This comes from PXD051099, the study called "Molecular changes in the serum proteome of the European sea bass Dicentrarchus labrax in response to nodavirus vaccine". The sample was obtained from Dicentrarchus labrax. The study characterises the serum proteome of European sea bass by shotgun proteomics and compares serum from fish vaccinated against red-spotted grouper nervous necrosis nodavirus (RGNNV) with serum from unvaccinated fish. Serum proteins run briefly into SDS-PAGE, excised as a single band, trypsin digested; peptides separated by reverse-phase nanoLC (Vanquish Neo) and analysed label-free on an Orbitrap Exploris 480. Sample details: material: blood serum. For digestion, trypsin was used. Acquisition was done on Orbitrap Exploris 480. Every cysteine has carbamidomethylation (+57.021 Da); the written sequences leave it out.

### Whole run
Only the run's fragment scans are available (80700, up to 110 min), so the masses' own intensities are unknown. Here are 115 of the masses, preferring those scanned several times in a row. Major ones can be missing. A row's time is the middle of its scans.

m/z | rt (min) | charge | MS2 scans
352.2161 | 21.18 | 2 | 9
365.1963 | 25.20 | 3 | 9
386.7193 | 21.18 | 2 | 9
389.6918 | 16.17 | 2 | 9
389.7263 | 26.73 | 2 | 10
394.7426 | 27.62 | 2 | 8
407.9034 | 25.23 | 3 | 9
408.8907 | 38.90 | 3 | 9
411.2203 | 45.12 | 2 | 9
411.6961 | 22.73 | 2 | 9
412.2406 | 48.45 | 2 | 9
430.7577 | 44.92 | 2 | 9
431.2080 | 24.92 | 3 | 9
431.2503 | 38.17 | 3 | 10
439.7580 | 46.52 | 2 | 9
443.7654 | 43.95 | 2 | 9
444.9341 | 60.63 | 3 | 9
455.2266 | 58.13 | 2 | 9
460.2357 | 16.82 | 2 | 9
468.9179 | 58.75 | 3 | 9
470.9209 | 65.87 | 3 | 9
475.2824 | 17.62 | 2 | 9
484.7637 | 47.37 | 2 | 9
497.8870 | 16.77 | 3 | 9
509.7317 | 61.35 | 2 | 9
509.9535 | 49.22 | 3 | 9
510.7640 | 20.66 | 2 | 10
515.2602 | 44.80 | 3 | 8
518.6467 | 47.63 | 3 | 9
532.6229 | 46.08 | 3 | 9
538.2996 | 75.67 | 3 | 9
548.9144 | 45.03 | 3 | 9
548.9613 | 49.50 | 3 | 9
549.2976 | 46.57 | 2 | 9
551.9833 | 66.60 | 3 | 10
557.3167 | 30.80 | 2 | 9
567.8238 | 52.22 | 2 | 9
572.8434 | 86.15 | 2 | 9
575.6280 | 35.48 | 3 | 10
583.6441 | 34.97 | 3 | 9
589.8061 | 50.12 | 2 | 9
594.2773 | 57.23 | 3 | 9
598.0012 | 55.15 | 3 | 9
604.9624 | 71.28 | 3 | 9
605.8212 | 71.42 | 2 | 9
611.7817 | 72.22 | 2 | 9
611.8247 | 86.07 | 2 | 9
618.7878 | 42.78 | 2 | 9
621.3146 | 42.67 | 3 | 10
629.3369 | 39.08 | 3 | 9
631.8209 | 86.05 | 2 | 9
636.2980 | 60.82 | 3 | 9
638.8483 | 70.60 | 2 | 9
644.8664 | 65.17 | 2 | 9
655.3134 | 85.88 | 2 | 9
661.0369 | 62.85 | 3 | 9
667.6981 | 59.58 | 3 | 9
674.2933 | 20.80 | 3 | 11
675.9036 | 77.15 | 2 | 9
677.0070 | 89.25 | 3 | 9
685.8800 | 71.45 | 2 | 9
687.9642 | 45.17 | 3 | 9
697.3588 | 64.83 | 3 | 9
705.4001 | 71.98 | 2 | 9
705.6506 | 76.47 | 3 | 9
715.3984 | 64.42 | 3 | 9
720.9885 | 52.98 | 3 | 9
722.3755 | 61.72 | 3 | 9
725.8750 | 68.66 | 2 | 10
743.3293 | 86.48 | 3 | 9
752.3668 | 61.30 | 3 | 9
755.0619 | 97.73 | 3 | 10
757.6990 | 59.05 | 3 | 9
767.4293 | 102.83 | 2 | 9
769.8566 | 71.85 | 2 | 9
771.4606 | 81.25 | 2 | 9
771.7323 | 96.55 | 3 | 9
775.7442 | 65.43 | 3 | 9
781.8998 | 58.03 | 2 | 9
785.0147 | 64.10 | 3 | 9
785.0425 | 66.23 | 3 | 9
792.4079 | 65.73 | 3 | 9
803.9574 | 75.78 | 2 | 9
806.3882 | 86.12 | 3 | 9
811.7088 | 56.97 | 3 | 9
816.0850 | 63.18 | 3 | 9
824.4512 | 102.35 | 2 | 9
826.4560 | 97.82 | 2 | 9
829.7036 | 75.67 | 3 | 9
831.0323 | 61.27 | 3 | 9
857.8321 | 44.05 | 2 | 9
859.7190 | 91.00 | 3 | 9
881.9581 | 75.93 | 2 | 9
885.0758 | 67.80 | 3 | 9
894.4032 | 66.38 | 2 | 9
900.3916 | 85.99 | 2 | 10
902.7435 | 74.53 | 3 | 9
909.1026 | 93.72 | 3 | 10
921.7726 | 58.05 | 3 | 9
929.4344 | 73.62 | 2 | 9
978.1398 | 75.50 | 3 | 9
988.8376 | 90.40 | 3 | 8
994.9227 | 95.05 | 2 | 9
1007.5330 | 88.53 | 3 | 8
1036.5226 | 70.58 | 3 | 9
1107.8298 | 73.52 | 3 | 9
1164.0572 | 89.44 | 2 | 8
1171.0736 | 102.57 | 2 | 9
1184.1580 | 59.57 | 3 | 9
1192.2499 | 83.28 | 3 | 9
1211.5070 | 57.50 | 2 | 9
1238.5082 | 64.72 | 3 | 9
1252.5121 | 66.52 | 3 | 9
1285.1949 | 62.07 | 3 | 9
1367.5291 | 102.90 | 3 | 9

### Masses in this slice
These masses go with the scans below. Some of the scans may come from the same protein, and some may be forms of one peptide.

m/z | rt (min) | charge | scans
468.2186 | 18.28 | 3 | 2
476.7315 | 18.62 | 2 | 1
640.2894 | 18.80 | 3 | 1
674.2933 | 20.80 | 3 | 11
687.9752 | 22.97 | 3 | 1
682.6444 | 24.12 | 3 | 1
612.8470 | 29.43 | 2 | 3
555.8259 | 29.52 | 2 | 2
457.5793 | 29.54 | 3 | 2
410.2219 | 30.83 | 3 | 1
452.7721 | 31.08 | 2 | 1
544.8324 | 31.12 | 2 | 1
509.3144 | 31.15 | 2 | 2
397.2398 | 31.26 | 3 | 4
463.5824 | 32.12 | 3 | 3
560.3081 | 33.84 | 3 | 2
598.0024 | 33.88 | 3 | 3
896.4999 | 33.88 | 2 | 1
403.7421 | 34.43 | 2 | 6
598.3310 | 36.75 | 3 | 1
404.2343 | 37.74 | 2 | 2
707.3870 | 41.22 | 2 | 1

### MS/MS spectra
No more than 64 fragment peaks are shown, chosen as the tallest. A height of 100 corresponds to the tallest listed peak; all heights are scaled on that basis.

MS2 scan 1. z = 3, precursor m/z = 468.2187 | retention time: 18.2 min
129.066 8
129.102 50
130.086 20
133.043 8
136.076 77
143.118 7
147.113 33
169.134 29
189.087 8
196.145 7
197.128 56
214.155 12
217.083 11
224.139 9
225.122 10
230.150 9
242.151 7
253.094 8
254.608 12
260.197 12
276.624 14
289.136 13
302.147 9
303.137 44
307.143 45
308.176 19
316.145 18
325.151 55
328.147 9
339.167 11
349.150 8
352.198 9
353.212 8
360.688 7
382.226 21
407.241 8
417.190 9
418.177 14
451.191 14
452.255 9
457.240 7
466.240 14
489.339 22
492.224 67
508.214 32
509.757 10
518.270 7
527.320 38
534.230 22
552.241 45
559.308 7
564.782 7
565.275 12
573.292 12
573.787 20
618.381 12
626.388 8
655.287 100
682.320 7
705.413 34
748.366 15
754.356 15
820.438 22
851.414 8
Suggested sequence: PTHDTPVYGQCK (very strong)
Protein: Cystatin fetuin-B-type domain-containing protein (A0A8P4G3X5)
Marked peaks:
| m/z | ion |
|---|---|
| 129.102 | y1-H2O+ |
| 130.086 | y1-NH3+ |
| 133.043 | C(cam) immonium |
| 136.076 | Y immonium |
| 147.113 | y1+ |
| 169.134 | internal PV-CO |
| 189.087 | internal DT-CO |
| 197.128 | internal PV |
| 217.083 | internal DT |
| 253.094 | internal HD |
| 276.624 | b5++ |
| 307.143 | y2+ |
| 316.145 | b6-H2O++ |
| 325.151 | b6++ |
| 328.147 | y5++ |
| 349.150 | internal YGQ |
| 417.190 | y3-H2O+ |
| 418.177 | y3-NH3+ |
| 451.191 | b4+ |
| 492.224 | y4+ |
| 534.230 | b5-H2O+ |
| 552.241 | b5+ |
| 655.287 | y5+ |
| 748.366 | b7+ |
| 754.356 | y6+ |
| 851.414 | y7+ |

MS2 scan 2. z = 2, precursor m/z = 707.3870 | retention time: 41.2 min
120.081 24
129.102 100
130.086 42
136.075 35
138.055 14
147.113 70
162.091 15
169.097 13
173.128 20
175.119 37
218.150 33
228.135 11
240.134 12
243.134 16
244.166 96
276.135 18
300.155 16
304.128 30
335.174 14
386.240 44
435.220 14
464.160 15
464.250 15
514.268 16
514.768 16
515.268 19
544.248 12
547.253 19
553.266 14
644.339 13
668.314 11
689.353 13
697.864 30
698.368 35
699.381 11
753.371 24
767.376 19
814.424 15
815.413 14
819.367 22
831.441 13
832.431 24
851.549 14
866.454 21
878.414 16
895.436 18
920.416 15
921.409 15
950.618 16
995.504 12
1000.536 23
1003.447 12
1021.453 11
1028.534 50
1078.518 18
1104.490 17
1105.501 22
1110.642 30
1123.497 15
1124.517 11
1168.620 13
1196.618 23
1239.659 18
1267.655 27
Suggested sequence: (+26.02)-YNCVIRPVPAAK (strong)
Protein: Cystatin fetuin-B-type domain-containing protein (A0A8P4G3X5)
Marked peaks:
| m/z | ion |
|---|---|
| 129.102 | y1-H2O+ |
| 130.086 | y1-NH3+ |
| 136.075 | Y immonium |
| 147.113 | y1+ |
| 162.091 | a1+ |
| 218.150 | y2+ |
| 240.134 | internal PAA |
| 276.135 | a2+ |
| 304.128 | b2+ |
| 386.240 | y4+ |
| 464.160 | b3+ |
| 514.768 | b8++ |
| 515.268 | b8++ iso1 |
| 851.549 | y8+ |
| 950.618 | y9+ |
| 1000.536 | a8+ |
| 1028.534 | b8+ |
| 1110.642 | y10+ |
| 1196.618 | b10+ |
| 1239.659 | a11+ |
| 1267.655 | b11+ |

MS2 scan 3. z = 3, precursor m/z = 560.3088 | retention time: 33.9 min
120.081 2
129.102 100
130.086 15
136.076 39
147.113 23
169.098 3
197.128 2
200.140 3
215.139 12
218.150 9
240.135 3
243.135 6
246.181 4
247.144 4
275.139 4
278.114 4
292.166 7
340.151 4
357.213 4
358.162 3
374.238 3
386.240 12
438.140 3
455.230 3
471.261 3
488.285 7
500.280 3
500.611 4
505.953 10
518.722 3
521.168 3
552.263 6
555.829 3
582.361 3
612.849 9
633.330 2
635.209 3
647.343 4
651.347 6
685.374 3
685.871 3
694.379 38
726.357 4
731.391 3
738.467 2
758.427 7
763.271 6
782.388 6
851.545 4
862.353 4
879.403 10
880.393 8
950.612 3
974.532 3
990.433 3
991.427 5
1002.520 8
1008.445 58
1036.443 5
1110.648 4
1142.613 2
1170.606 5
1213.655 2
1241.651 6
Relative to scan 2, the neutral mass is about 265.15 Da heavier. The peaks in common include scan 2's y1+, y2+, y4+, y8+, y9+ and y10+. Moved by the same mass, divided by the ion's charge: that scan's b8++ to 647.343 (b10++ here).
Suggested sequence: YKYNCVIRPVPAAK (very strong)
Protein: Cystatin fetuin-B-type domain-containing protein (A0A8P4G3X5)
Marked peaks:
| m/z | ion |
|---|---|
| 129.102 | y1-H2O+ |
| 130.086 | y1-NH3+ |
| 136.076 | Y immonium |
| 147.113 | y1+ |
| 200.140 | y2-H2O+ |
| 218.150 | y2+ |
| 240.135 | internal PAA |
| 275.139 | b2-NH3+ |
| 292.166 | b2+ |
| 386.240 | y4+ |
| 455.230 | b3+ |
| 505.953 | y13+++ |
| 555.829 | y10++ |
| 582.361 | y6+ |
| 612.849 | y11++ |
| 647.343 | b10++ |
| 685.871 | y12-NH3++ |
| 694.379 | y12++ |
| 731.391 | b12++ |
| 738.467 | y7+ |
| 758.427 | y13++ |
| 851.545 | y8+ |
| 950.612 | y9+ |
| 1110.648 | y10+ |

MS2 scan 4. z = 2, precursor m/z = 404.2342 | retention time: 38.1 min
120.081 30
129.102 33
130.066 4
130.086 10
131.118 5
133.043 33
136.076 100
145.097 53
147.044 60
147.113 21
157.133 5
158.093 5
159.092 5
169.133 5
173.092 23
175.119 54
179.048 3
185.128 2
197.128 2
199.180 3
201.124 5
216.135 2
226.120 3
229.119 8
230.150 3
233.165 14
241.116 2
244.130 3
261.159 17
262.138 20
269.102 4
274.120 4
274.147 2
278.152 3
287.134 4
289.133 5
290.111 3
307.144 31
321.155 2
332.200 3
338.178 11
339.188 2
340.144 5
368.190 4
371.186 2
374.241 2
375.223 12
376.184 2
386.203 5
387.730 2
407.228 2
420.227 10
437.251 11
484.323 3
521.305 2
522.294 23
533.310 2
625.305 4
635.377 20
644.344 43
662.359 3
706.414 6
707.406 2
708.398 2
Suggested sequence: TAIFIN(+0.98)K (very strong)
Protein: Cystatin fetuin-B-type domain-containing protein (A0A8P4G3X5)
Marked peaks:
| m/z | ion |
|---|---|
| 120.081 | F immonium |
| 129.102 | y1-H2O+ |
| 130.086 | y1-NH3+ |
| 145.097 | a2+ |
| 147.113 | y1+ |
| 173.092 | b2+ |
| 244.130 | y2-H2O+ |
| 262.138 | y2+ |
| 374.241 | internal IFI |
| 375.223 | y3+ |
| 376.184 | internal FIN(+0.98) |
| 522.294 | y4+ |
| 635.377 | y5+ |
| 706.414 | y6+ |

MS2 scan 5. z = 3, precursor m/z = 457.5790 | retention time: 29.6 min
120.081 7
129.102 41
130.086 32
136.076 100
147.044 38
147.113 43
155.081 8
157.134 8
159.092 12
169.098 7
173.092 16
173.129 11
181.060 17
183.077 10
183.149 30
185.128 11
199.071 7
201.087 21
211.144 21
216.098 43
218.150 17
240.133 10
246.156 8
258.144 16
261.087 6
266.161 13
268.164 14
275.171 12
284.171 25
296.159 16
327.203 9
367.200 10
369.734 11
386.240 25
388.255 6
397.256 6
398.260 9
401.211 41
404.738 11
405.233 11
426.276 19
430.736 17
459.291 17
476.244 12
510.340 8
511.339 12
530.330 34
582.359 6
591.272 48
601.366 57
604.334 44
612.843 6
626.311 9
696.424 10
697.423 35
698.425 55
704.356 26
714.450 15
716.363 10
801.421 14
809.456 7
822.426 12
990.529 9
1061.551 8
Compared with scan 2, the neutral mass is about 43.04 Da lighter. Recurring here: scan 2's y1+, y2+ and y4+. Shifted by that mass: that scan's b2+ to 261.087.
Suggested sequence: YN(-17.03)CVIRPVPAAK (moderate)
Protein: Cystatin fetuin-B-type domain-containing protein (A0A8P4G3X5), if the peptide is right
Marked peaks:
| m/z | ion |
|---|---|
| 129.102 | y1-H2O+ |
| 130.086 | y1-NH3+ |
| 136.076 | Y immonium |
| 147.113 | y1+ |
| 218.150 | y2+ |
| 240.133 | internal PAA |
| 261.087 | b2+ |
| 268.164 | internal VPA |
| 369.734 | y7++ |
| 386.240 | y4+ |
| 426.276 | y8++ |
| 582.359 | y6+ |
| 604.334 | y11++ |

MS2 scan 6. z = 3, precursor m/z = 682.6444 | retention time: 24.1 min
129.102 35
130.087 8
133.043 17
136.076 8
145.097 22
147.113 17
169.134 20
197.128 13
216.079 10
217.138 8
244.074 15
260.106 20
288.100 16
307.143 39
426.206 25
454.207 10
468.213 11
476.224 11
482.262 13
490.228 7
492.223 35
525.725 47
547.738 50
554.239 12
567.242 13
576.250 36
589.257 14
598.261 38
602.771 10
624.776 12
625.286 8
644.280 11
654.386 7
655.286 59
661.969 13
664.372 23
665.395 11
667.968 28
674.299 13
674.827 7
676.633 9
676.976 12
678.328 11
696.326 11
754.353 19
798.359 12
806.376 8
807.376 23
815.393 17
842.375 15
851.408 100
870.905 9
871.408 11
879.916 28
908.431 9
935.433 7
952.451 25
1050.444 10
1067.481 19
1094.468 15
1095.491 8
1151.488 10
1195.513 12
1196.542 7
Compared with scan 1, this peptide measures about 643.28 Da heavier. The peaks in common include scan 1's y1+, y2+, y4+, y5+, y6+ and y7+. Moved by the same mass, divided by the ion's charge: scan 1's b4+ to 1094.468 (b9+ here), b5+ to 1195.513 (b10+ here), b5++ to 598.261 (b10++ here).
Suggested sequence: (+26.02)-TCEARPTHDTPVYGQCK (strong)
Protein: Cystatin fetuin-B-type domain-containing protein (A0A8P4G3X5)
Marked peaks:
| m/z | ion |
|---|---|
| 129.102 | y1-H2O+ |
| 130.087 | y1-NH3+ |
| 133.043 | C(cam) immonium |
| 136.076 | Y immonium |
| 147.113 | y1+ |
| 169.134 | internal PV-CO |
| 197.128 | internal PV |
| 260.106 | a2+ |
| 288.100 | b2+ |
| 307.143 | y2+ |
| 426.206 | y7++ |
| 468.213 | y8-NH3++ |
| 490.228 | b8++ |
| 492.223 | y4+ |
| 525.725 | y9-NH3++ |
| 547.738 | b9++ |
| 589.257 | b10-H2O++ |
| 598.261 | b10++ |
| 602.771 | y10++ |
| 644.280 | b5+ |
| 655.286 | y5+ |
| 676.633 | parent-H2O+++ |
| 676.976 | parent-NH3+++ |
| 696.326 | b12++ |
| 754.353 | y6+ |
| 815.393 | y14++ |
| 842.375 | b7+ |
| 851.408 | y7+ |
| 870.905 | y15-H2O++ |
| 871.408 | y15-NH3++ |
| 879.916 | y15++ |
| 935.433 | y8-NH3+ |
| 952.451 | y8+ |
| 1050.444 | y9-NH3+ |
| 1067.481 | y9+ |
| 1094.468 | b9+ |
| 1195.513 | b10+ |

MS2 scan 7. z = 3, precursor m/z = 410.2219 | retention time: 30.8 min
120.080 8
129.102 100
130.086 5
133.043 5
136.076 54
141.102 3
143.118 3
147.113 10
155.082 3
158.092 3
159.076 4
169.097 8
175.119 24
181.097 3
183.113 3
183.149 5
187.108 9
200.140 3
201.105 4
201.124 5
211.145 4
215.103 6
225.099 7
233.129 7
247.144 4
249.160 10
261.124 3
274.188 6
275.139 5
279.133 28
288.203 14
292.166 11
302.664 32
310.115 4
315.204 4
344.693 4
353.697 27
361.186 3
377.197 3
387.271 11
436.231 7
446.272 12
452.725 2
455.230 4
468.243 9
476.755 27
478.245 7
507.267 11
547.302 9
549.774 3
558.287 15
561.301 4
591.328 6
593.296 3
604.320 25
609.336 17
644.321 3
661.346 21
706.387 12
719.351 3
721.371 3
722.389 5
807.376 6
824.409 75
Suggested sequence: LYKYNCVIR (very strong)
Protein: Cystatin fetuin-B-type domain-containing protein (A0A8P4G3X5)
Marked peaks:
| m/z | ion |
|---|---|
| 133.043 | C(cam) immonium |
| 136.076 | Y immonium |
| 158.092 | y1-NH3+ |
| 175.119 | y1+ |
| 249.160 | a2+ |
| 288.203 | y2+ |
| 387.271 | y3+ |
| 455.230 | internal YKY |
| 468.243 | y7-NH3++ |
| 476.755 | y7++ |
| 547.302 | y4+ |
| 549.774 | y8-NH3++ |
| 558.287 | y8++ |
| 644.321 | y5-NH3+ |
| 661.346 | y5+ |
| 807.376 | y6-NH3+ |
| 824.409 | y6+ |

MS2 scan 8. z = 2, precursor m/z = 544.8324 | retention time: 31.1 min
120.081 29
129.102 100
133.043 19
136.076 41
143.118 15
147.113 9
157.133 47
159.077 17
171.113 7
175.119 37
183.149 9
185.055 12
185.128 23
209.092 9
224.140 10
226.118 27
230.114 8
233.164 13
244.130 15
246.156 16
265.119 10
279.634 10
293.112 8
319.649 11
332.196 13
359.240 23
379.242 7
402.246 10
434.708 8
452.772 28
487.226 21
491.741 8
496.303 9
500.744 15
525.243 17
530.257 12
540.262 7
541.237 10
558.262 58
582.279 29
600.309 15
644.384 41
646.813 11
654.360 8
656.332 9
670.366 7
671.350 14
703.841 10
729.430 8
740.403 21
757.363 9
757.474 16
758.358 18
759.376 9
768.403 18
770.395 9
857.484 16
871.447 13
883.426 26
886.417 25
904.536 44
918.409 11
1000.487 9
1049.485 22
Suggested sequence: AIFINKVQR (very strong)
Protein: Cystatin fetuin-B-type domain-containing protein (A0A8P4G3X5)
Marked peaks:
| m/z | ion |
|---|---|
| 120.081 | F immonium |
| 157.133 | a2+ |
| 175.119 | y1+ |
| 185.128 | b2+ |
| 332.196 | b3+ |
| 402.246 | y3+ |
| 452.772 | y7++ |
| 644.384 | y5+ |
| 757.474 | y6+ |
| 904.536 | y7+ |

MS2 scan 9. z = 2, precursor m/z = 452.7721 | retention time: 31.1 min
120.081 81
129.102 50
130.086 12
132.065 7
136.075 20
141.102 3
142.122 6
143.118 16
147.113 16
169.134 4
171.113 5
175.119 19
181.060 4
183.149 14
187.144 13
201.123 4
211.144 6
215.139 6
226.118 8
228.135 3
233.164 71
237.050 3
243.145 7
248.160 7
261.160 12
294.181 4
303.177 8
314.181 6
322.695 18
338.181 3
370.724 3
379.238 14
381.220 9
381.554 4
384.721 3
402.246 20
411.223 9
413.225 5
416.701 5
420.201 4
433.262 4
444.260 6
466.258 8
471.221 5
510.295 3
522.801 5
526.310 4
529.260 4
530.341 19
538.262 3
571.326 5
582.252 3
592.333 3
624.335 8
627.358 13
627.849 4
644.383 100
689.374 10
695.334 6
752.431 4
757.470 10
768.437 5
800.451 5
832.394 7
Against scan 8, this peptide measures about 184.12 Da lighter. Recurring here: scan 8's y1+, y3+, y5+ and y6+.
Suggested sequence: FINKVQR (very strong)
Protein: Cystatin fetuin-B-type domain-containing protein (A0A8P4G3X5)
Marked peaks:
| m/z | ion |
|---|---|
| 120.081 | F immonium |
| 175.119 | y1+ |
| 228.135 | internal IN |
| 233.164 | a2+ |
| 243.145 | internal NK |
| 261.160 | b2+ |
| 303.177 | y2+ |
| 314.181 | y5-NH3++ |
| 322.695 | y5++ |
| 370.724 | y6-NH3++ |
| 379.238 | y6++ |
| 402.246 | y3+ |
| 444.260 | parent-NH3++ |
| 530.341 | y4+ |
| 627.358 | y5-NH3+ |
| 644.383 | y5+ |
| 757.470 | y6+ |

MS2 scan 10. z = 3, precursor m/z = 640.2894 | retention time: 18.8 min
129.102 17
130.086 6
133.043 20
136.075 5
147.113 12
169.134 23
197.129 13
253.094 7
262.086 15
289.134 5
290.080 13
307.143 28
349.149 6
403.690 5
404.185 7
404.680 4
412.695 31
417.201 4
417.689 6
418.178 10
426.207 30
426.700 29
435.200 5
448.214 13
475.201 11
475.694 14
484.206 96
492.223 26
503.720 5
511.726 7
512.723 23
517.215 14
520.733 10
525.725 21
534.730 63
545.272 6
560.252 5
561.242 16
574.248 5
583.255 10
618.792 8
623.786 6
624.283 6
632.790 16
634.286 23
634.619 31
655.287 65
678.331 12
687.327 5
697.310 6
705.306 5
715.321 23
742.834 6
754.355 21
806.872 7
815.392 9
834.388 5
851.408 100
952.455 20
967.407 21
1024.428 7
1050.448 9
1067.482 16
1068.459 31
Relative to scan 1, the neutral mass is about 516.21 Da heavier. Shared peaks include that scan's y1+, y2+, y4+, y5+, y6+ and y7+. Shifted by that mass, divided by the ion's charge: that scan's b4+ to 967.407 (b8+ here), b5+ to 1068.459 (b9+ here), b5++ to 534.730 (b9++ here), b6++ to 583.255 (b10++ here).
Suggested sequence: CEARPTHDTPVYGQCK (very strong)
Protein: Cystatin fetuin-B-type domain-containing protein (A0A8P4G3X5)
Marked peaks:
| m/z | ion |
|---|---|
| 129.102 | y1-H2O+ |
| 130.086 | y1-NH3+ |
| 133.043 | a1+ |
| 136.075 | Y immonium |
| 147.113 | y1+ |
| 169.134 | internal PV-CO |
| 197.129 | internal PV |
| 253.094 | internal HD |
| 262.086 | a2+ |
| 289.134 | y2-H2O+ |
| 290.080 | b2+ |
| 307.143 | y2+ |
| 349.149 | internal YGQ |
| 417.689 | b7-H2O++ |
| 418.178 | y3-NH3+ |
| 426.207 | y7++ |
| 435.200 | y3+ |
| 475.201 | y4-NH3+ |
| 475.694 | b8-NH3++ |
| 484.206 | b8++ |
| 492.223 | y4+ |
| 517.215 | b4+ |
| 525.725 | b9-H2O++ |
| 534.730 | b9++ |
| 545.272 | internal PVYGQ |
| 574.248 | b10-H2O++ |
| 583.255 | b10++ |
| 623.786 | b11-H2O++ |
| 624.283 | b11-NH3++ |
| 632.790 | b11++ |
| 634.286 | parent-H2O+++ |
| 634.619 | parent-NH3+++ |
| 655.287 | y5+ |
| 687.327 | a6+ |
| 697.310 | b6-H2O+ |
| 705.306 | internal PVYGQC |
| 715.321 | b6+ |
| 742.834 | b13++ |
| 754.355 | y6+ |
| 815.392 | y14++ |
| 834.388 | y7-NH3+ |
| 851.408 | y7+ |
| 952.455 | y8+ |
| 967.407 | b8+ |
| 1050.448 | b9-H2O+ |
| 1067.482 | y9+ |
| 1068.459 | b9+ |

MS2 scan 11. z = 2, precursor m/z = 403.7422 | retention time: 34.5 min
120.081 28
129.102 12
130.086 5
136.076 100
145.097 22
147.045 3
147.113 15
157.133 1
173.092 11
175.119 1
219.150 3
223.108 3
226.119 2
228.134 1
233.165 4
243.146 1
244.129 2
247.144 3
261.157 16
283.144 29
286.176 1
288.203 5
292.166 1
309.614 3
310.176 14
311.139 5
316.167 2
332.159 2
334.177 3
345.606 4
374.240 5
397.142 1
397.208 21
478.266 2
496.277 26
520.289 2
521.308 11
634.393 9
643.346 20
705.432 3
Relative to scan 4, the neutral mass is about 0.98 Da lighter. Recurring here: scan 4's b2+ and y1+. Moved by the same mass: scan 4's y2+ to 261.157, y3+ to 374.240, y4+ to 521.308, y5+ to 634.393, y6+ to 705.432.
Suggested sequence: TAIFINK (very strong)
Protein: Cystatin fetuin-B-type domain-containing protein (A0A8P4G3X5)
Marked peaks:
| m/z | ion |
|---|---|
| 120.081 | F immonium |
| 129.102 | y1-H2O+ |
| 130.086 | y1-NH3+ |
| 145.097 | a2+ |
| 147.113 | y1+ |
| 173.092 | b2+ |
| 243.146 | y2-H2O+ |
| 244.129 | y2-NH3+ |
| 261.157 | y2+ |
| 286.176 | b3+ |
| 374.240 | y3+ |
| 521.308 | y4+ |
| 634.393 | y5+ |
| 643.346 | b6-NH3+ |
| 705.432 | y6+ |

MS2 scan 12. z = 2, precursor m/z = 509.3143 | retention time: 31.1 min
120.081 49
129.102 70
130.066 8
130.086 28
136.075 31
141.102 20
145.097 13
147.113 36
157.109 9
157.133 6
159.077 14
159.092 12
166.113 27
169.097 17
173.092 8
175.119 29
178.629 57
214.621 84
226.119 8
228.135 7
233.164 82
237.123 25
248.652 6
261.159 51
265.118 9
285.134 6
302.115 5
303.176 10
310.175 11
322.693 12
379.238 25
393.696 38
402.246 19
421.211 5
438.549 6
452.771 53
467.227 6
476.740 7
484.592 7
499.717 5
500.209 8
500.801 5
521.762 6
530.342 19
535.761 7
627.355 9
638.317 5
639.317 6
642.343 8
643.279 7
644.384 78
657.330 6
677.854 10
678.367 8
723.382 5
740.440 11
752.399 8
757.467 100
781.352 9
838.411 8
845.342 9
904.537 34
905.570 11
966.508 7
Compared with scan 8, the neutral mass is about 71.04 Da lighter. Recurring here: scan 8's y1+, y3+, y5+, y6+, y7+ and y7++. Shifted by that mass: that scan's b3+ to 261.159 (b2+ here).
Suggested sequence: IFINKVQR (very strong)
Protein: Cystatin fetuin-B-type domain-containing protein (A0A8P4G3X5)
Marked peaks:
| m/z | ion |
|---|---|
| 120.081 | F immonium |
| 157.109 | y1-H2O+ |
| 175.119 | y1+ |
| 228.135 | internal IN |
| 233.164 | a2+ |
| 261.159 | b2+ |
| 303.176 | y2+ |
| 322.693 | y5++ |
| 379.238 | y6++ |
| 402.246 | y3+ |
| 452.771 | y7++ |
| 500.801 | parent-NH3++ |
| 530.342 | y4+ |
| 627.355 | y5-NH3+ |
| 644.384 | y5+ |
| 740.440 | y6-NH3+ |
| 757.467 | y6+ |
| 904.537 | y7+ |

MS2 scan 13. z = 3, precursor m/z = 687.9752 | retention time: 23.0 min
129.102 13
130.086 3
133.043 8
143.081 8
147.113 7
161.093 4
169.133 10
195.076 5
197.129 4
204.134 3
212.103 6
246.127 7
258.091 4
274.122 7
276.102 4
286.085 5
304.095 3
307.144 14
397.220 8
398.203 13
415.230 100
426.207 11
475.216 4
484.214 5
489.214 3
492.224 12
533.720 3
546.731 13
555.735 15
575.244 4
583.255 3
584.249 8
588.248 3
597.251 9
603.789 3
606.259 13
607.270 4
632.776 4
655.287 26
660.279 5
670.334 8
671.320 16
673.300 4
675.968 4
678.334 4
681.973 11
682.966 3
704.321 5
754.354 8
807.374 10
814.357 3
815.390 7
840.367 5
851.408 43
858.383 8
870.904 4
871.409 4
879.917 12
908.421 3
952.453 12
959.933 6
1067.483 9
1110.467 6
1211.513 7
Compared with scan 6, this peptide measures about 15.99 Da heavier. Recurring here: scan 6's y5+, y6+, y7+, y7++, y8+, y9+, y14++ and y15++. Shifted by that mass, divided by the ion's charge: scan 6's b2+ to 304.095, b5+ to 660.279, b7+ to 858.383, b9+ to 1110.467, b9++ to 555.735.
Suggested sequence: (+42.01)-TCEARPTHDTPVYGQCK (strong)
Protein: Cystatin fetuin-B-type domain-containing protein (A0A8P4G3X5)
Marked peaks:
| m/z | ion |
|---|---|
| 129.102 | y1-H2O+ |
| 130.086 | y1-NH3+ |
| 133.043 | C(cam) immonium |
| 147.113 | y1+ |
| 169.133 | internal PV-CO |
| 197.129 | internal PV |
| 276.102 | a2+ |
| 286.085 | b2-H2O+ |
| 304.095 | b2+ |
| 307.144 | y2+ |
| 426.207 | y7++ |
| 489.214 | b8-H2O++ |
| 492.224 | y4+ |
| 546.731 | b9-H2O++ |
| 555.735 | b9++ |
| 597.251 | b10-H2O++ |
| 606.259 | b10++ |
| 655.287 | y5+ |
| 660.279 | b5+ |
| 681.973 | parent-H2O+++ |
| 704.321 | b12++ |
| 754.354 | y6+ |
| 814.357 | b14++ |
| 815.390 | y14++ |
| 840.367 | b7-H2O+ |
| 851.408 | y7+ |
| 858.383 | b7+ |
| 870.904 | y15-H2O++ |
| 871.409 | y15-NH3++ |
| 879.917 | y15++ |
| 952.453 | y8+ |
| 959.933 | y16++ |
| 1067.483 | y9+ |
| 1110.467 | b9+ |
| 1211.513 | b10+ |

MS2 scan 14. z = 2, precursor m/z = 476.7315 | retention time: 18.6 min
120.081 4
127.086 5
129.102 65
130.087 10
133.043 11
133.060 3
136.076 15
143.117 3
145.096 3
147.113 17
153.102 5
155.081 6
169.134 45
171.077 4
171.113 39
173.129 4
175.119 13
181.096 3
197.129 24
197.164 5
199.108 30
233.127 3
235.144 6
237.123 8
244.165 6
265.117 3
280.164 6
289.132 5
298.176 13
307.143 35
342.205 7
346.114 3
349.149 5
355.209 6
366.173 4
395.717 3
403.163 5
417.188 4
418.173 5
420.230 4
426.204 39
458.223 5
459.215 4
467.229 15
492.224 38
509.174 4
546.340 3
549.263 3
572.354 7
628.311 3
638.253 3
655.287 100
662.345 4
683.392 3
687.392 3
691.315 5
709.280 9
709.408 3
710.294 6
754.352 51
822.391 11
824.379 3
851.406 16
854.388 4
Compared with scan 1, this peptide measures about 450.19 Da lighter. Recurring here: scan 1's y1+, y2+, y4+, y5+, y6+ and y7+. Shifted by that mass: that scan's b7+ to 298.176 (b3+ here).
Suggested sequence: TPVYGQCK (very strong)
Protein: Cystatin fetuin-B-type domain-containing protein (A0A8P4G3X5)
Marked peaks:
| m/z | ion |
|---|---|
| 129.102 | y1-H2O+ |
| 130.087 | y1-NH3+ |
| 133.043 | C(cam) immonium |
| 136.076 | Y immonium |
| 147.113 | y1+ |
| 169.134 | internal PV-CO |
| 171.113 | a2+ |
| 181.096 | b2-H2O+ |
| 197.129 | internal PV |
| 199.108 | b2+ |
| 280.164 | b3-H2O+ |
| 289.132 | y2-H2O+ |
| 298.176 | b3+ |
| 307.143 | y2+ |
| 349.149 | internal YGQ |
| 417.188 | y3-H2O+ |
| 418.173 | y3-NH3+ |
| 426.204 | y7++ |
| 492.224 | y4+ |
| 628.311 | b6-H2O+ |
| 655.287 | y5+ |
| 754.352 | y6+ |
| 851.406 | y7+ |

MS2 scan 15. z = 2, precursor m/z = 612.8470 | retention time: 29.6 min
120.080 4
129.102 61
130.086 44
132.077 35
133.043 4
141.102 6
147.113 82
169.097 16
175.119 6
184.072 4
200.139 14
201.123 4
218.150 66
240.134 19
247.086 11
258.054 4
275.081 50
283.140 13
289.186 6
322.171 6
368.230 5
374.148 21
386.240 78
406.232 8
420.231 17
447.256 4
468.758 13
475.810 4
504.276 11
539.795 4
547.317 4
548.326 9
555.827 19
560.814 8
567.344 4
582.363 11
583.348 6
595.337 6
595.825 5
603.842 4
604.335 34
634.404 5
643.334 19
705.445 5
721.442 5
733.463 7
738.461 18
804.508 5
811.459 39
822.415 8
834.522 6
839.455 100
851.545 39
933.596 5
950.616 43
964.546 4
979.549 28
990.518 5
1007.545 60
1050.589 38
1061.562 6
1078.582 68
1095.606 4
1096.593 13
Compared with scan 3, the neutral mass is about 454.23 Da lighter. Shared peaks include that scan's y1+, y2+, y4+, y6+, y7+, y8+, y9+ and y10++. Shifted by that mass, divided by the ion's charge: scan 3's b10++ to 420.231 (b7++ here), b12++ to 504.276 (b9++ here).
Suggested sequence: NCVIRPVPAAK (very strong)
Protein: Cystatin fetuin-B-type domain-containing protein (A0A8P4G3X5)
Marked peaks:
| m/z | ion |
|---|---|
| 129.102 | y1-H2O+ |
| 130.086 | y1-NH3+ |
| 133.043 | C(cam) immonium |
| 141.102 | internal PA-CO |
| 147.113 | y1+ |
| 169.097 | internal PA |
| 200.139 | y2-H2O+ |
| 201.123 | y2-NH3+ |
| 218.150 | y2+ |
| 240.134 | internal PAA |
| 247.086 | a2+ |
| 258.054 | b2-NH3+ |
| 275.081 | b2+ |
| 289.186 | y3+ |
| 322.171 | b5++ |
| 368.230 | y4-H2O+ |
| 374.148 | b3+ |
| 386.240 | y4+ |
| 420.231 | b7++ |
| 468.758 | b8++ |
| 475.810 | y9++ |
| 504.276 | b9++ |
| 539.795 | b10++ |
| 547.317 | y10-NH3++ |
| 555.827 | y10++ |
| 582.363 | y6+ |
| 603.842 | parent-H2O++ |
| 604.335 | parent-NH3++ |
| 643.334 | b5+ |
| 721.442 | y7-NH3+ |
| 738.461 | y7+ |
| 811.459 | a7+ |
| 834.522 | y8-NH3+ |
| 839.455 | b7+ |
| 851.545 | y8+ |
| 933.596 | y9-NH3+ |
| 950.616 | y9+ |
| 979.549 | a9+ |
| 990.518 | b9-NH3+ |
| 1007.545 | b9+ |
| 1050.589 | a10+ |
| 1061.562 | b10-NH3+ |
| 1078.582 | b10+ |

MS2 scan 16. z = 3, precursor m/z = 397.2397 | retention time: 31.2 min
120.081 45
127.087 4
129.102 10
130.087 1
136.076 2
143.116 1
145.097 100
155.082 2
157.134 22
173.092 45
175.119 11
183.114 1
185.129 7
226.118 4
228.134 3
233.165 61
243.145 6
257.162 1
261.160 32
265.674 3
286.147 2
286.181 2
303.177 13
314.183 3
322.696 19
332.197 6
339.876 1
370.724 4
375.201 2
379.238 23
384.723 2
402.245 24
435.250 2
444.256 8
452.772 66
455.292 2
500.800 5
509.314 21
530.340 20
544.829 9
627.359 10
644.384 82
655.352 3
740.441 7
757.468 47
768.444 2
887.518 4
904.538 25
Relative to scan 8, this peptide measures about 101.05 Da heavier. Recurring here: that scan's y1+, y3+, y5+, y6+, y7+ and y7++.
Suggested sequence: TAIFINKVQR (very strong)
Protein: Cystatin fetuin-B-type domain-containing protein (A0A8P4G3X5)
Marked peaks:
| m/z | ion |
|---|---|
| 120.081 | F immonium |
| 145.097 | a2+ |
| 155.082 | b2-H2O+ |
| 157.134 | internal AI-CO |
| 173.092 | b2+ |
| 175.119 | y1+ |
| 185.129 | internal AI |
| 228.134 | internal IN |
| 233.165 | internal IF-CO |
| 243.145 | internal NK |
| 257.162 | y4-NH3++ |
| 261.160 | internal IF |
| 265.674 | y4++ |
| 303.177 | y2+ |
| 314.183 | y5-NH3++ |
| 322.696 | y5++ |
| 332.197 | internal AIF |
| 339.876 | y8+++ |
| 370.724 | y6-NH3++ |
| 375.201 | internal FIN |
| 379.238 | y6++ |
| 402.245 | y3+ |
| 444.256 | y7-NH3++ |
| 452.772 | y7++ |
| 500.800 | y8-NH3++ |
| 509.314 | y8++ |
| 530.340 | y4+ |
| 544.829 | y9++ |
| 627.359 | y5-NH3+ |
| 644.384 | y5+ |
| 740.441 | y6-NH3+ |
| 757.468 | y6+ |
| 904.538 | y7+ |

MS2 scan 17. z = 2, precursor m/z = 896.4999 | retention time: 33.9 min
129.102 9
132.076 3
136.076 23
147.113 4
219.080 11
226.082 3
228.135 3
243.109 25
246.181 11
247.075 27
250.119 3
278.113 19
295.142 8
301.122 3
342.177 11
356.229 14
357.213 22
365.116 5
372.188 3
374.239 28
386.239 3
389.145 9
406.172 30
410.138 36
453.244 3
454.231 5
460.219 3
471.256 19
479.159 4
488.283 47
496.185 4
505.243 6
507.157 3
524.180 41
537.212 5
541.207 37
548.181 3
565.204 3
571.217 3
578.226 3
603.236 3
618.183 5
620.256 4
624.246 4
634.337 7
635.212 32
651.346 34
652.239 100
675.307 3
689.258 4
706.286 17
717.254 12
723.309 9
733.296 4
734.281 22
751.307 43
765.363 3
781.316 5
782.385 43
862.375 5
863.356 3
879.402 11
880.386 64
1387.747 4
Suggested sequence: LYKYNCVIRPVPAAK (weak)
Protein: Cystatin fetuin-B-type domain-containing protein (A0A8P4G3X5), if the peptide is right
Marked peaks:
| m/z | ion |
|---|---|
| 129.102 | y1-H2O+ |
| 136.076 | Y immonium |
| 147.113 | y1+ |
| 386.239 | y4+ |
| 1387.747 | y12+ |

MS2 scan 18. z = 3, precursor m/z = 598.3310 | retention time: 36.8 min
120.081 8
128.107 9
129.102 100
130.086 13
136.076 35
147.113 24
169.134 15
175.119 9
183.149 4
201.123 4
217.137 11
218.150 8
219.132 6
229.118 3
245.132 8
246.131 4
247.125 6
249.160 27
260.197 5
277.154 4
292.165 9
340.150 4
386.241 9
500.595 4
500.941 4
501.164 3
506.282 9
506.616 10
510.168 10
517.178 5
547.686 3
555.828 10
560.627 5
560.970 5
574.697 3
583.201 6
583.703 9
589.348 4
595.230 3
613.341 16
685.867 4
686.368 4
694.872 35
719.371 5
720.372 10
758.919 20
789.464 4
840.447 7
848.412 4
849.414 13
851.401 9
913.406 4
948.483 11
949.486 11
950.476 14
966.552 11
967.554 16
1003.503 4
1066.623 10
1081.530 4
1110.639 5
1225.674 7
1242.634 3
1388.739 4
Compared with scan 3, the neutral mass is about 114.07 Da heavier. The peaks in common include that scan's y1+, y2+, y4+, y10+ and y10++.
Suggested sequence: LYKYN(+0.98)CVIRPVPAAK (very strong)
Protein: Cystatin fetuin-B-type domain-containing protein (A0A8P4G3X5)
Marked peaks:
| m/z | ion |
|---|---|
| 129.102 | y1-H2O+ |
| 130.086 | y1-NH3+ |
| 136.076 | Y immonium |
| 147.113 | y1+ |
| 201.123 | y2-NH3+ |
| 218.150 | y2+ |
| 249.160 | a2+ |
| 277.154 | b2+ |
| 386.241 | y4+ |
| 506.282 | y13+++ |
| 506.616 | y13+++ iso1 |
| 555.828 | y10++ |
| 613.341 | y11++ |
| 686.368 | y12-NH3++ |
| 694.872 | y12++ |
| 758.919 | y13++ |
| 840.447 | y14++ |
| 1110.639 | y10+ |
| 1225.674 | y11+ |
| 1388.739 | y12+ |

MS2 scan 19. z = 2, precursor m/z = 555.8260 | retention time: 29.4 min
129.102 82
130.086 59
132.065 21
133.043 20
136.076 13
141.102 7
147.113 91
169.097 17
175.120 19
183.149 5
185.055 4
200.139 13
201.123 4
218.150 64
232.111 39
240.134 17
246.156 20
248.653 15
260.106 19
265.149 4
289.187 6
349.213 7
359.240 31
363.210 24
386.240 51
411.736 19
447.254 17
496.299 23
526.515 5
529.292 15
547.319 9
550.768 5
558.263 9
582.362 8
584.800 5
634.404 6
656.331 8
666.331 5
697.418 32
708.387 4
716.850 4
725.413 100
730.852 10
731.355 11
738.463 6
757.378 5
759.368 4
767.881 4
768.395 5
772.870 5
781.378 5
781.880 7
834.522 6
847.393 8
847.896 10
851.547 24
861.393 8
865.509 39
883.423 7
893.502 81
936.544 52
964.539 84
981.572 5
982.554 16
Against scan 15, the neutral mass is about 114.04 Da lighter. The peaks in common include scan 15's y1+, y2+, y3+, y4+, y6+, y7+ and y8+. Shifted by that mass, divided by the ion's charge: scan 15's b3+ to 260.106 (b2+ here), b5+ to 529.292 (b4+ here), b7+ to 725.413 (b6+ here), b7++ to 363.210 (b6++ here), b8++ to 411.736 (b7++ here).
Suggested sequence: CVIRPVPAAK (very strong)
Protein: Cystatin fetuin-B-type domain-containing protein (A0A8P4G3X5)
Marked peaks:
| m/z | ion |
|---|---|
| 129.102 | y1-H2O+ |
| 130.086 | y1-NH3+ |
| 133.043 | a1+ |
| 141.102 | internal PA-CO |
| 147.113 | y1+ |
| 169.097 | internal PA |
| 200.139 | y2-H2O+ |
| 201.123 | y2-NH3+ |
| 218.150 | y2+ |
| 232.111 | a2+ |
| 240.134 | internal PAA |
| 260.106 | b2+ |
| 289.187 | y3+ |
| 363.210 | b6++ |
| 386.240 | y4+ |
| 411.736 | b7++ |
| 447.254 | b8++ |
| 529.292 | b4+ |
| 582.362 | y6+ |
| 697.418 | a6+ |
| 708.387 | b6-NH3+ |
| 725.413 | b6+ |
| 738.463 | y7+ |
| 834.522 | y8-NH3+ |
| 851.547 | y8+ |
| 865.509 | a8+ |
| 893.502 | b8+ |
| 936.544 | a9+ |
| 964.539 | b9+ |

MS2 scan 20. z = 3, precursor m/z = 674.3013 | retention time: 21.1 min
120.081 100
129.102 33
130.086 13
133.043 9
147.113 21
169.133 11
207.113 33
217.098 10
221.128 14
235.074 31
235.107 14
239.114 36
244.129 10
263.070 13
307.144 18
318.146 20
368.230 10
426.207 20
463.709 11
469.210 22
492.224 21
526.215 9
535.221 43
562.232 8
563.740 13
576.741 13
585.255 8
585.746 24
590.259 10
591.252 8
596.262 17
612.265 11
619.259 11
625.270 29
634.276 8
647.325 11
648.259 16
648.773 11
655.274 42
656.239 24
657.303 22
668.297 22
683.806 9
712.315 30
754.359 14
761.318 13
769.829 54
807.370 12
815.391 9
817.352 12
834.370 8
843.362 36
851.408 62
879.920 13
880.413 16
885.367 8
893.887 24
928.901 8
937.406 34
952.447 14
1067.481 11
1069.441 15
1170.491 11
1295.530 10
Suggested sequence: unknown

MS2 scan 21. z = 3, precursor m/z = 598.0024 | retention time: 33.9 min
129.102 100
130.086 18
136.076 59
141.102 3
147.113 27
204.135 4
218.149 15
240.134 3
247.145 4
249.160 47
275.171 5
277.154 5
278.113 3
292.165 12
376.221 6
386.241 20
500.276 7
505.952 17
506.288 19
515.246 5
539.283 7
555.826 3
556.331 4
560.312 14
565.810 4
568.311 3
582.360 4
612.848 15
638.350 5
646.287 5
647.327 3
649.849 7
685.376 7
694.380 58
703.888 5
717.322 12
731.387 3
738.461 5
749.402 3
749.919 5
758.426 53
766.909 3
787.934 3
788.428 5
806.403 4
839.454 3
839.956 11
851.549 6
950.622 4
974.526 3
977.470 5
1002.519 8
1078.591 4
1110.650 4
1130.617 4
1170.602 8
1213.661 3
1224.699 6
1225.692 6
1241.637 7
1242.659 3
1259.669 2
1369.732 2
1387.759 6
Against scan 18, the neutral mass is about 0.99 Da lighter. Shared peaks include that scan's b2+, y1+, y2+, y4+, y10+ and y10++. Moved by the same mass, divided by the ion's charge: scan 18's y11+ to 1224.699, y11++ to 612.848, y12+ to 1387.759, y12++ to 694.380, y13++ to 758.426.
Suggested sequence: LYKYNCVIRPVPAAK (very strong)
Protein: Cystatin fetuin-B-type domain-containing protein (A0A8P4G3X5)
Marked peaks:
| m/z | ion |
|---|---|
| 129.102 | y1-H2O+ |
| 130.086 | y1-NH3+ |
| 136.076 | Y immonium |
| 147.113 | y1+ |
| 218.149 | y2+ |
| 240.134 | internal PAA |
| 249.160 | a2+ |
| 277.154 | b2+ |
| 278.113 | internal YN |
| 292.165 | internal YK |
| 386.241 | y4+ |
| 505.952 | y13+++ |
| 506.288 | y13+++ iso1 |
| 555.826 | y10++ |
| 556.331 | y10++ iso1 |
| 560.312 | y14+++ |
| 568.311 | b4+ |
| 582.360 | y6+ |
| 612.848 | y11++ |
| 694.380 | y12++ |
| 703.888 | b11++ |
| 738.461 | y7+ |
| 749.919 | y13-NH3++ |
| 758.426 | y13++ |
| 787.934 | b13++ |
| 788.428 | b13++ iso1 |
| 839.956 | y14++ |
| 851.549 | y8+ |
| 950.622 | y9+ |
| 1110.650 | y10+ |
| 1224.699 | y11+ |
| 1225.692 | y11+ iso1 |
| 1387.759 | y12+ |

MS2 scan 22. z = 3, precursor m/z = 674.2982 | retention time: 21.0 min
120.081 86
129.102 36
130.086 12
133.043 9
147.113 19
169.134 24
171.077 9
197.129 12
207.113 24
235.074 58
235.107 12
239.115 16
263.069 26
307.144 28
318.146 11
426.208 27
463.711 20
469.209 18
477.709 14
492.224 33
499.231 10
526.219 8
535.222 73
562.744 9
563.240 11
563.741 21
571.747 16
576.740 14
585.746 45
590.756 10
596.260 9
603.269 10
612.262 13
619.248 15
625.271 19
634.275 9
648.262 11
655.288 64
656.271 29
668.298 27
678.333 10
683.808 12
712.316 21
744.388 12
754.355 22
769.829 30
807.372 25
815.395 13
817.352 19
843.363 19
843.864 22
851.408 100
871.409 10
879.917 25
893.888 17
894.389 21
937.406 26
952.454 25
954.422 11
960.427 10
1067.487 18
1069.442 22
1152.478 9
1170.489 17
Suggested sequence: unidentified

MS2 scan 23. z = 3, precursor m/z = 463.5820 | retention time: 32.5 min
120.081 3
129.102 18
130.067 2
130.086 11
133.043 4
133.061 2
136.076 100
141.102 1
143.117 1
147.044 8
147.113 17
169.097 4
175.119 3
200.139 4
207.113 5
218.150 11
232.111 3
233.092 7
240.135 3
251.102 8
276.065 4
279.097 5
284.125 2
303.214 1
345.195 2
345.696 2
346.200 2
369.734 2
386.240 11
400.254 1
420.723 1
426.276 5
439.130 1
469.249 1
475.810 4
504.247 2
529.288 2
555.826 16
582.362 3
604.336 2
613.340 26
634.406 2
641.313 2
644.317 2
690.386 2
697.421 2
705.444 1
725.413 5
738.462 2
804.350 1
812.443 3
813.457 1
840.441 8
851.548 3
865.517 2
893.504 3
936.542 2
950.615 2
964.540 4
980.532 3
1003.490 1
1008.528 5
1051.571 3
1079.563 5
Against scan 18, this peptide measures about 404.25 Da lighter. Recurring here: that scan's y1+, y2+, y4+, y10++ and y11++.
Suggested sequence: YN(+0.98)CVIRPVPAAK (very strong)
Protein: Cystatin fetuin-B-type domain-containing protein (A0A8P4G3X5)
Marked peaks:
| m/z | ion |
|---|---|
| 129.102 | y1-H2O+ |
| 130.086 | y1-NH3+ |
| 133.043 | C(cam) immonium |
| 136.076 | Y immonium |
| 141.102 | internal PA-CO |
| 147.113 | y1+ |
| 169.097 | internal PA |
| 200.139 | y2-H2O+ |
| 218.150 | y2+ |
| 240.135 | internal PAA |
| 251.102 | a2+ |
| 276.065 | internal N(+0.98)C |
| 279.097 | b2+ |
| 369.734 | y7++ |
| 386.240 | y4+ |
| 426.276 | y8++ |
| 439.130 | b3+ |
| 475.810 | y9++ |
| 529.288 | internal CVIR |
| 555.826 | y10++ |
| 582.362 | y6+ |
| 613.340 | y11++ |
| 738.462 | y7+ |
| 851.548 | y8+ |
| 950.615 | y9+ |

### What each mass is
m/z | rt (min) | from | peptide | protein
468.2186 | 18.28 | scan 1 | PTHDTPVYGQCK | Cystatin fetuin-B-type domain-containing protein (A0A8P4G3X5)
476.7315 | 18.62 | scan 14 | TPVYGQCK | Cystatin fetuin-B-type domain-containing protein (A0A8P4G3X5)
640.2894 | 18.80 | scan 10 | CEARPTHDTPVYGQCK | Cystatin fetuin-B-type domain-containing protein (A0A8P4G3X5)
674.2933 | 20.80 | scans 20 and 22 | unassigned | -
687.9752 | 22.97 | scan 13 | (+42.01)-TCEARPTHDTPVYGQCK | Cystatin fetuin-B-type domain-containing protein (A0A8P4G3X5)
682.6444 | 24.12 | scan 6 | (+26.02)-TCEARPTHDTPVYGQCK | Cystatin fetuin-B-type domain-containing protein (A0A8P4G3X5)
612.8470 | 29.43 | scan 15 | NCVIRPVPAAK | Cystatin fetuin-B-type domain-containing protein (A0A8P4G3X5)
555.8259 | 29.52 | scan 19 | CVIRPVPAAK | Cystatin fetuin-B-type domain-containing protein (A0A8P4G3X5)
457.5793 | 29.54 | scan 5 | YN(-17.03)CVIRPVPAAK (uncertain) | Cystatin fetuin-B-type domain-containing protein (A0A8P4G3X5), if the peptide is right
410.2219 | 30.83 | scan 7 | LYKYNCVIR | Cystatin fetuin-B-type domain-containing protein (A0A8P4G3X5)
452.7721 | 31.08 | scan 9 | FINKVQR | Cystatin fetuin-B-type domain-containing protein (A0A8P4G3X5)
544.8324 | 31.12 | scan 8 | AIFINKVQR | Cystatin fetuin-B-type domain-containing protein (A0A8P4G3X5)
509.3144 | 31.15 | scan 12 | IFINKVQR | Cystatin fetuin-B-type domain-containing protein (A0A8P4G3X5)
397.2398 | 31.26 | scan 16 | TAIFINKVQR | Cystatin fetuin-B-type domain-containing protein (A0A8P4G3X5)
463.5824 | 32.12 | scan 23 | YN(+0.98)CVIRPVPAAK | Cystatin fetuin-B-type domain-containing protein (A0A8P4G3X5)
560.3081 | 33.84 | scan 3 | YKYNCVIRPVPAAK | Cystatin fetuin-B-type domain-containing protein (A0A8P4G3X5)
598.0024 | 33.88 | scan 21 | LYKYNCVIRPVPAAK | Cystatin fetuin-B-type domain-containing protein (A0A8P4G3X5)
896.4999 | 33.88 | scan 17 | LYKYNCVIRPVPAAK (uncertain) | Cystatin fetuin-B-type domain-containing protein (A0A8P4G3X5), if the peptide is right
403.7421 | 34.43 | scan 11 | TAIFINK | Cystatin fetuin-B-type domain-containing protein (A0A8P4G3X5)
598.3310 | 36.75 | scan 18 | LYKYN(+0.98)CVIRPVPAAK | Cystatin fetuin-B-type domain-containing protein (A0A8P4G3X5)
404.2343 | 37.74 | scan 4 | TAIFIN(+0.98)K | Cystatin fetuin-B-type domain-containing protein (A0A8P4G3X5)
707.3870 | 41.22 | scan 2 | (+26.02)-YNCVIRPVPAAK | Cystatin fetuin-B-type domain-containing protein (A0A8P4G3X5)

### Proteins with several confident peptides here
- Scans 1, 2, 3, 4, 6, 7, 8, 9, 10, 11, 12, 13, 14, 15, 16, 18, 19, 21 and 23: 15 peptides of Cystatin fetuin-B-type domain-containing protein (A0A8P4G3X5). These scans cover residues 100-126 and 130-144 of its 508 residues. Scans 5 and 17 may belong here too.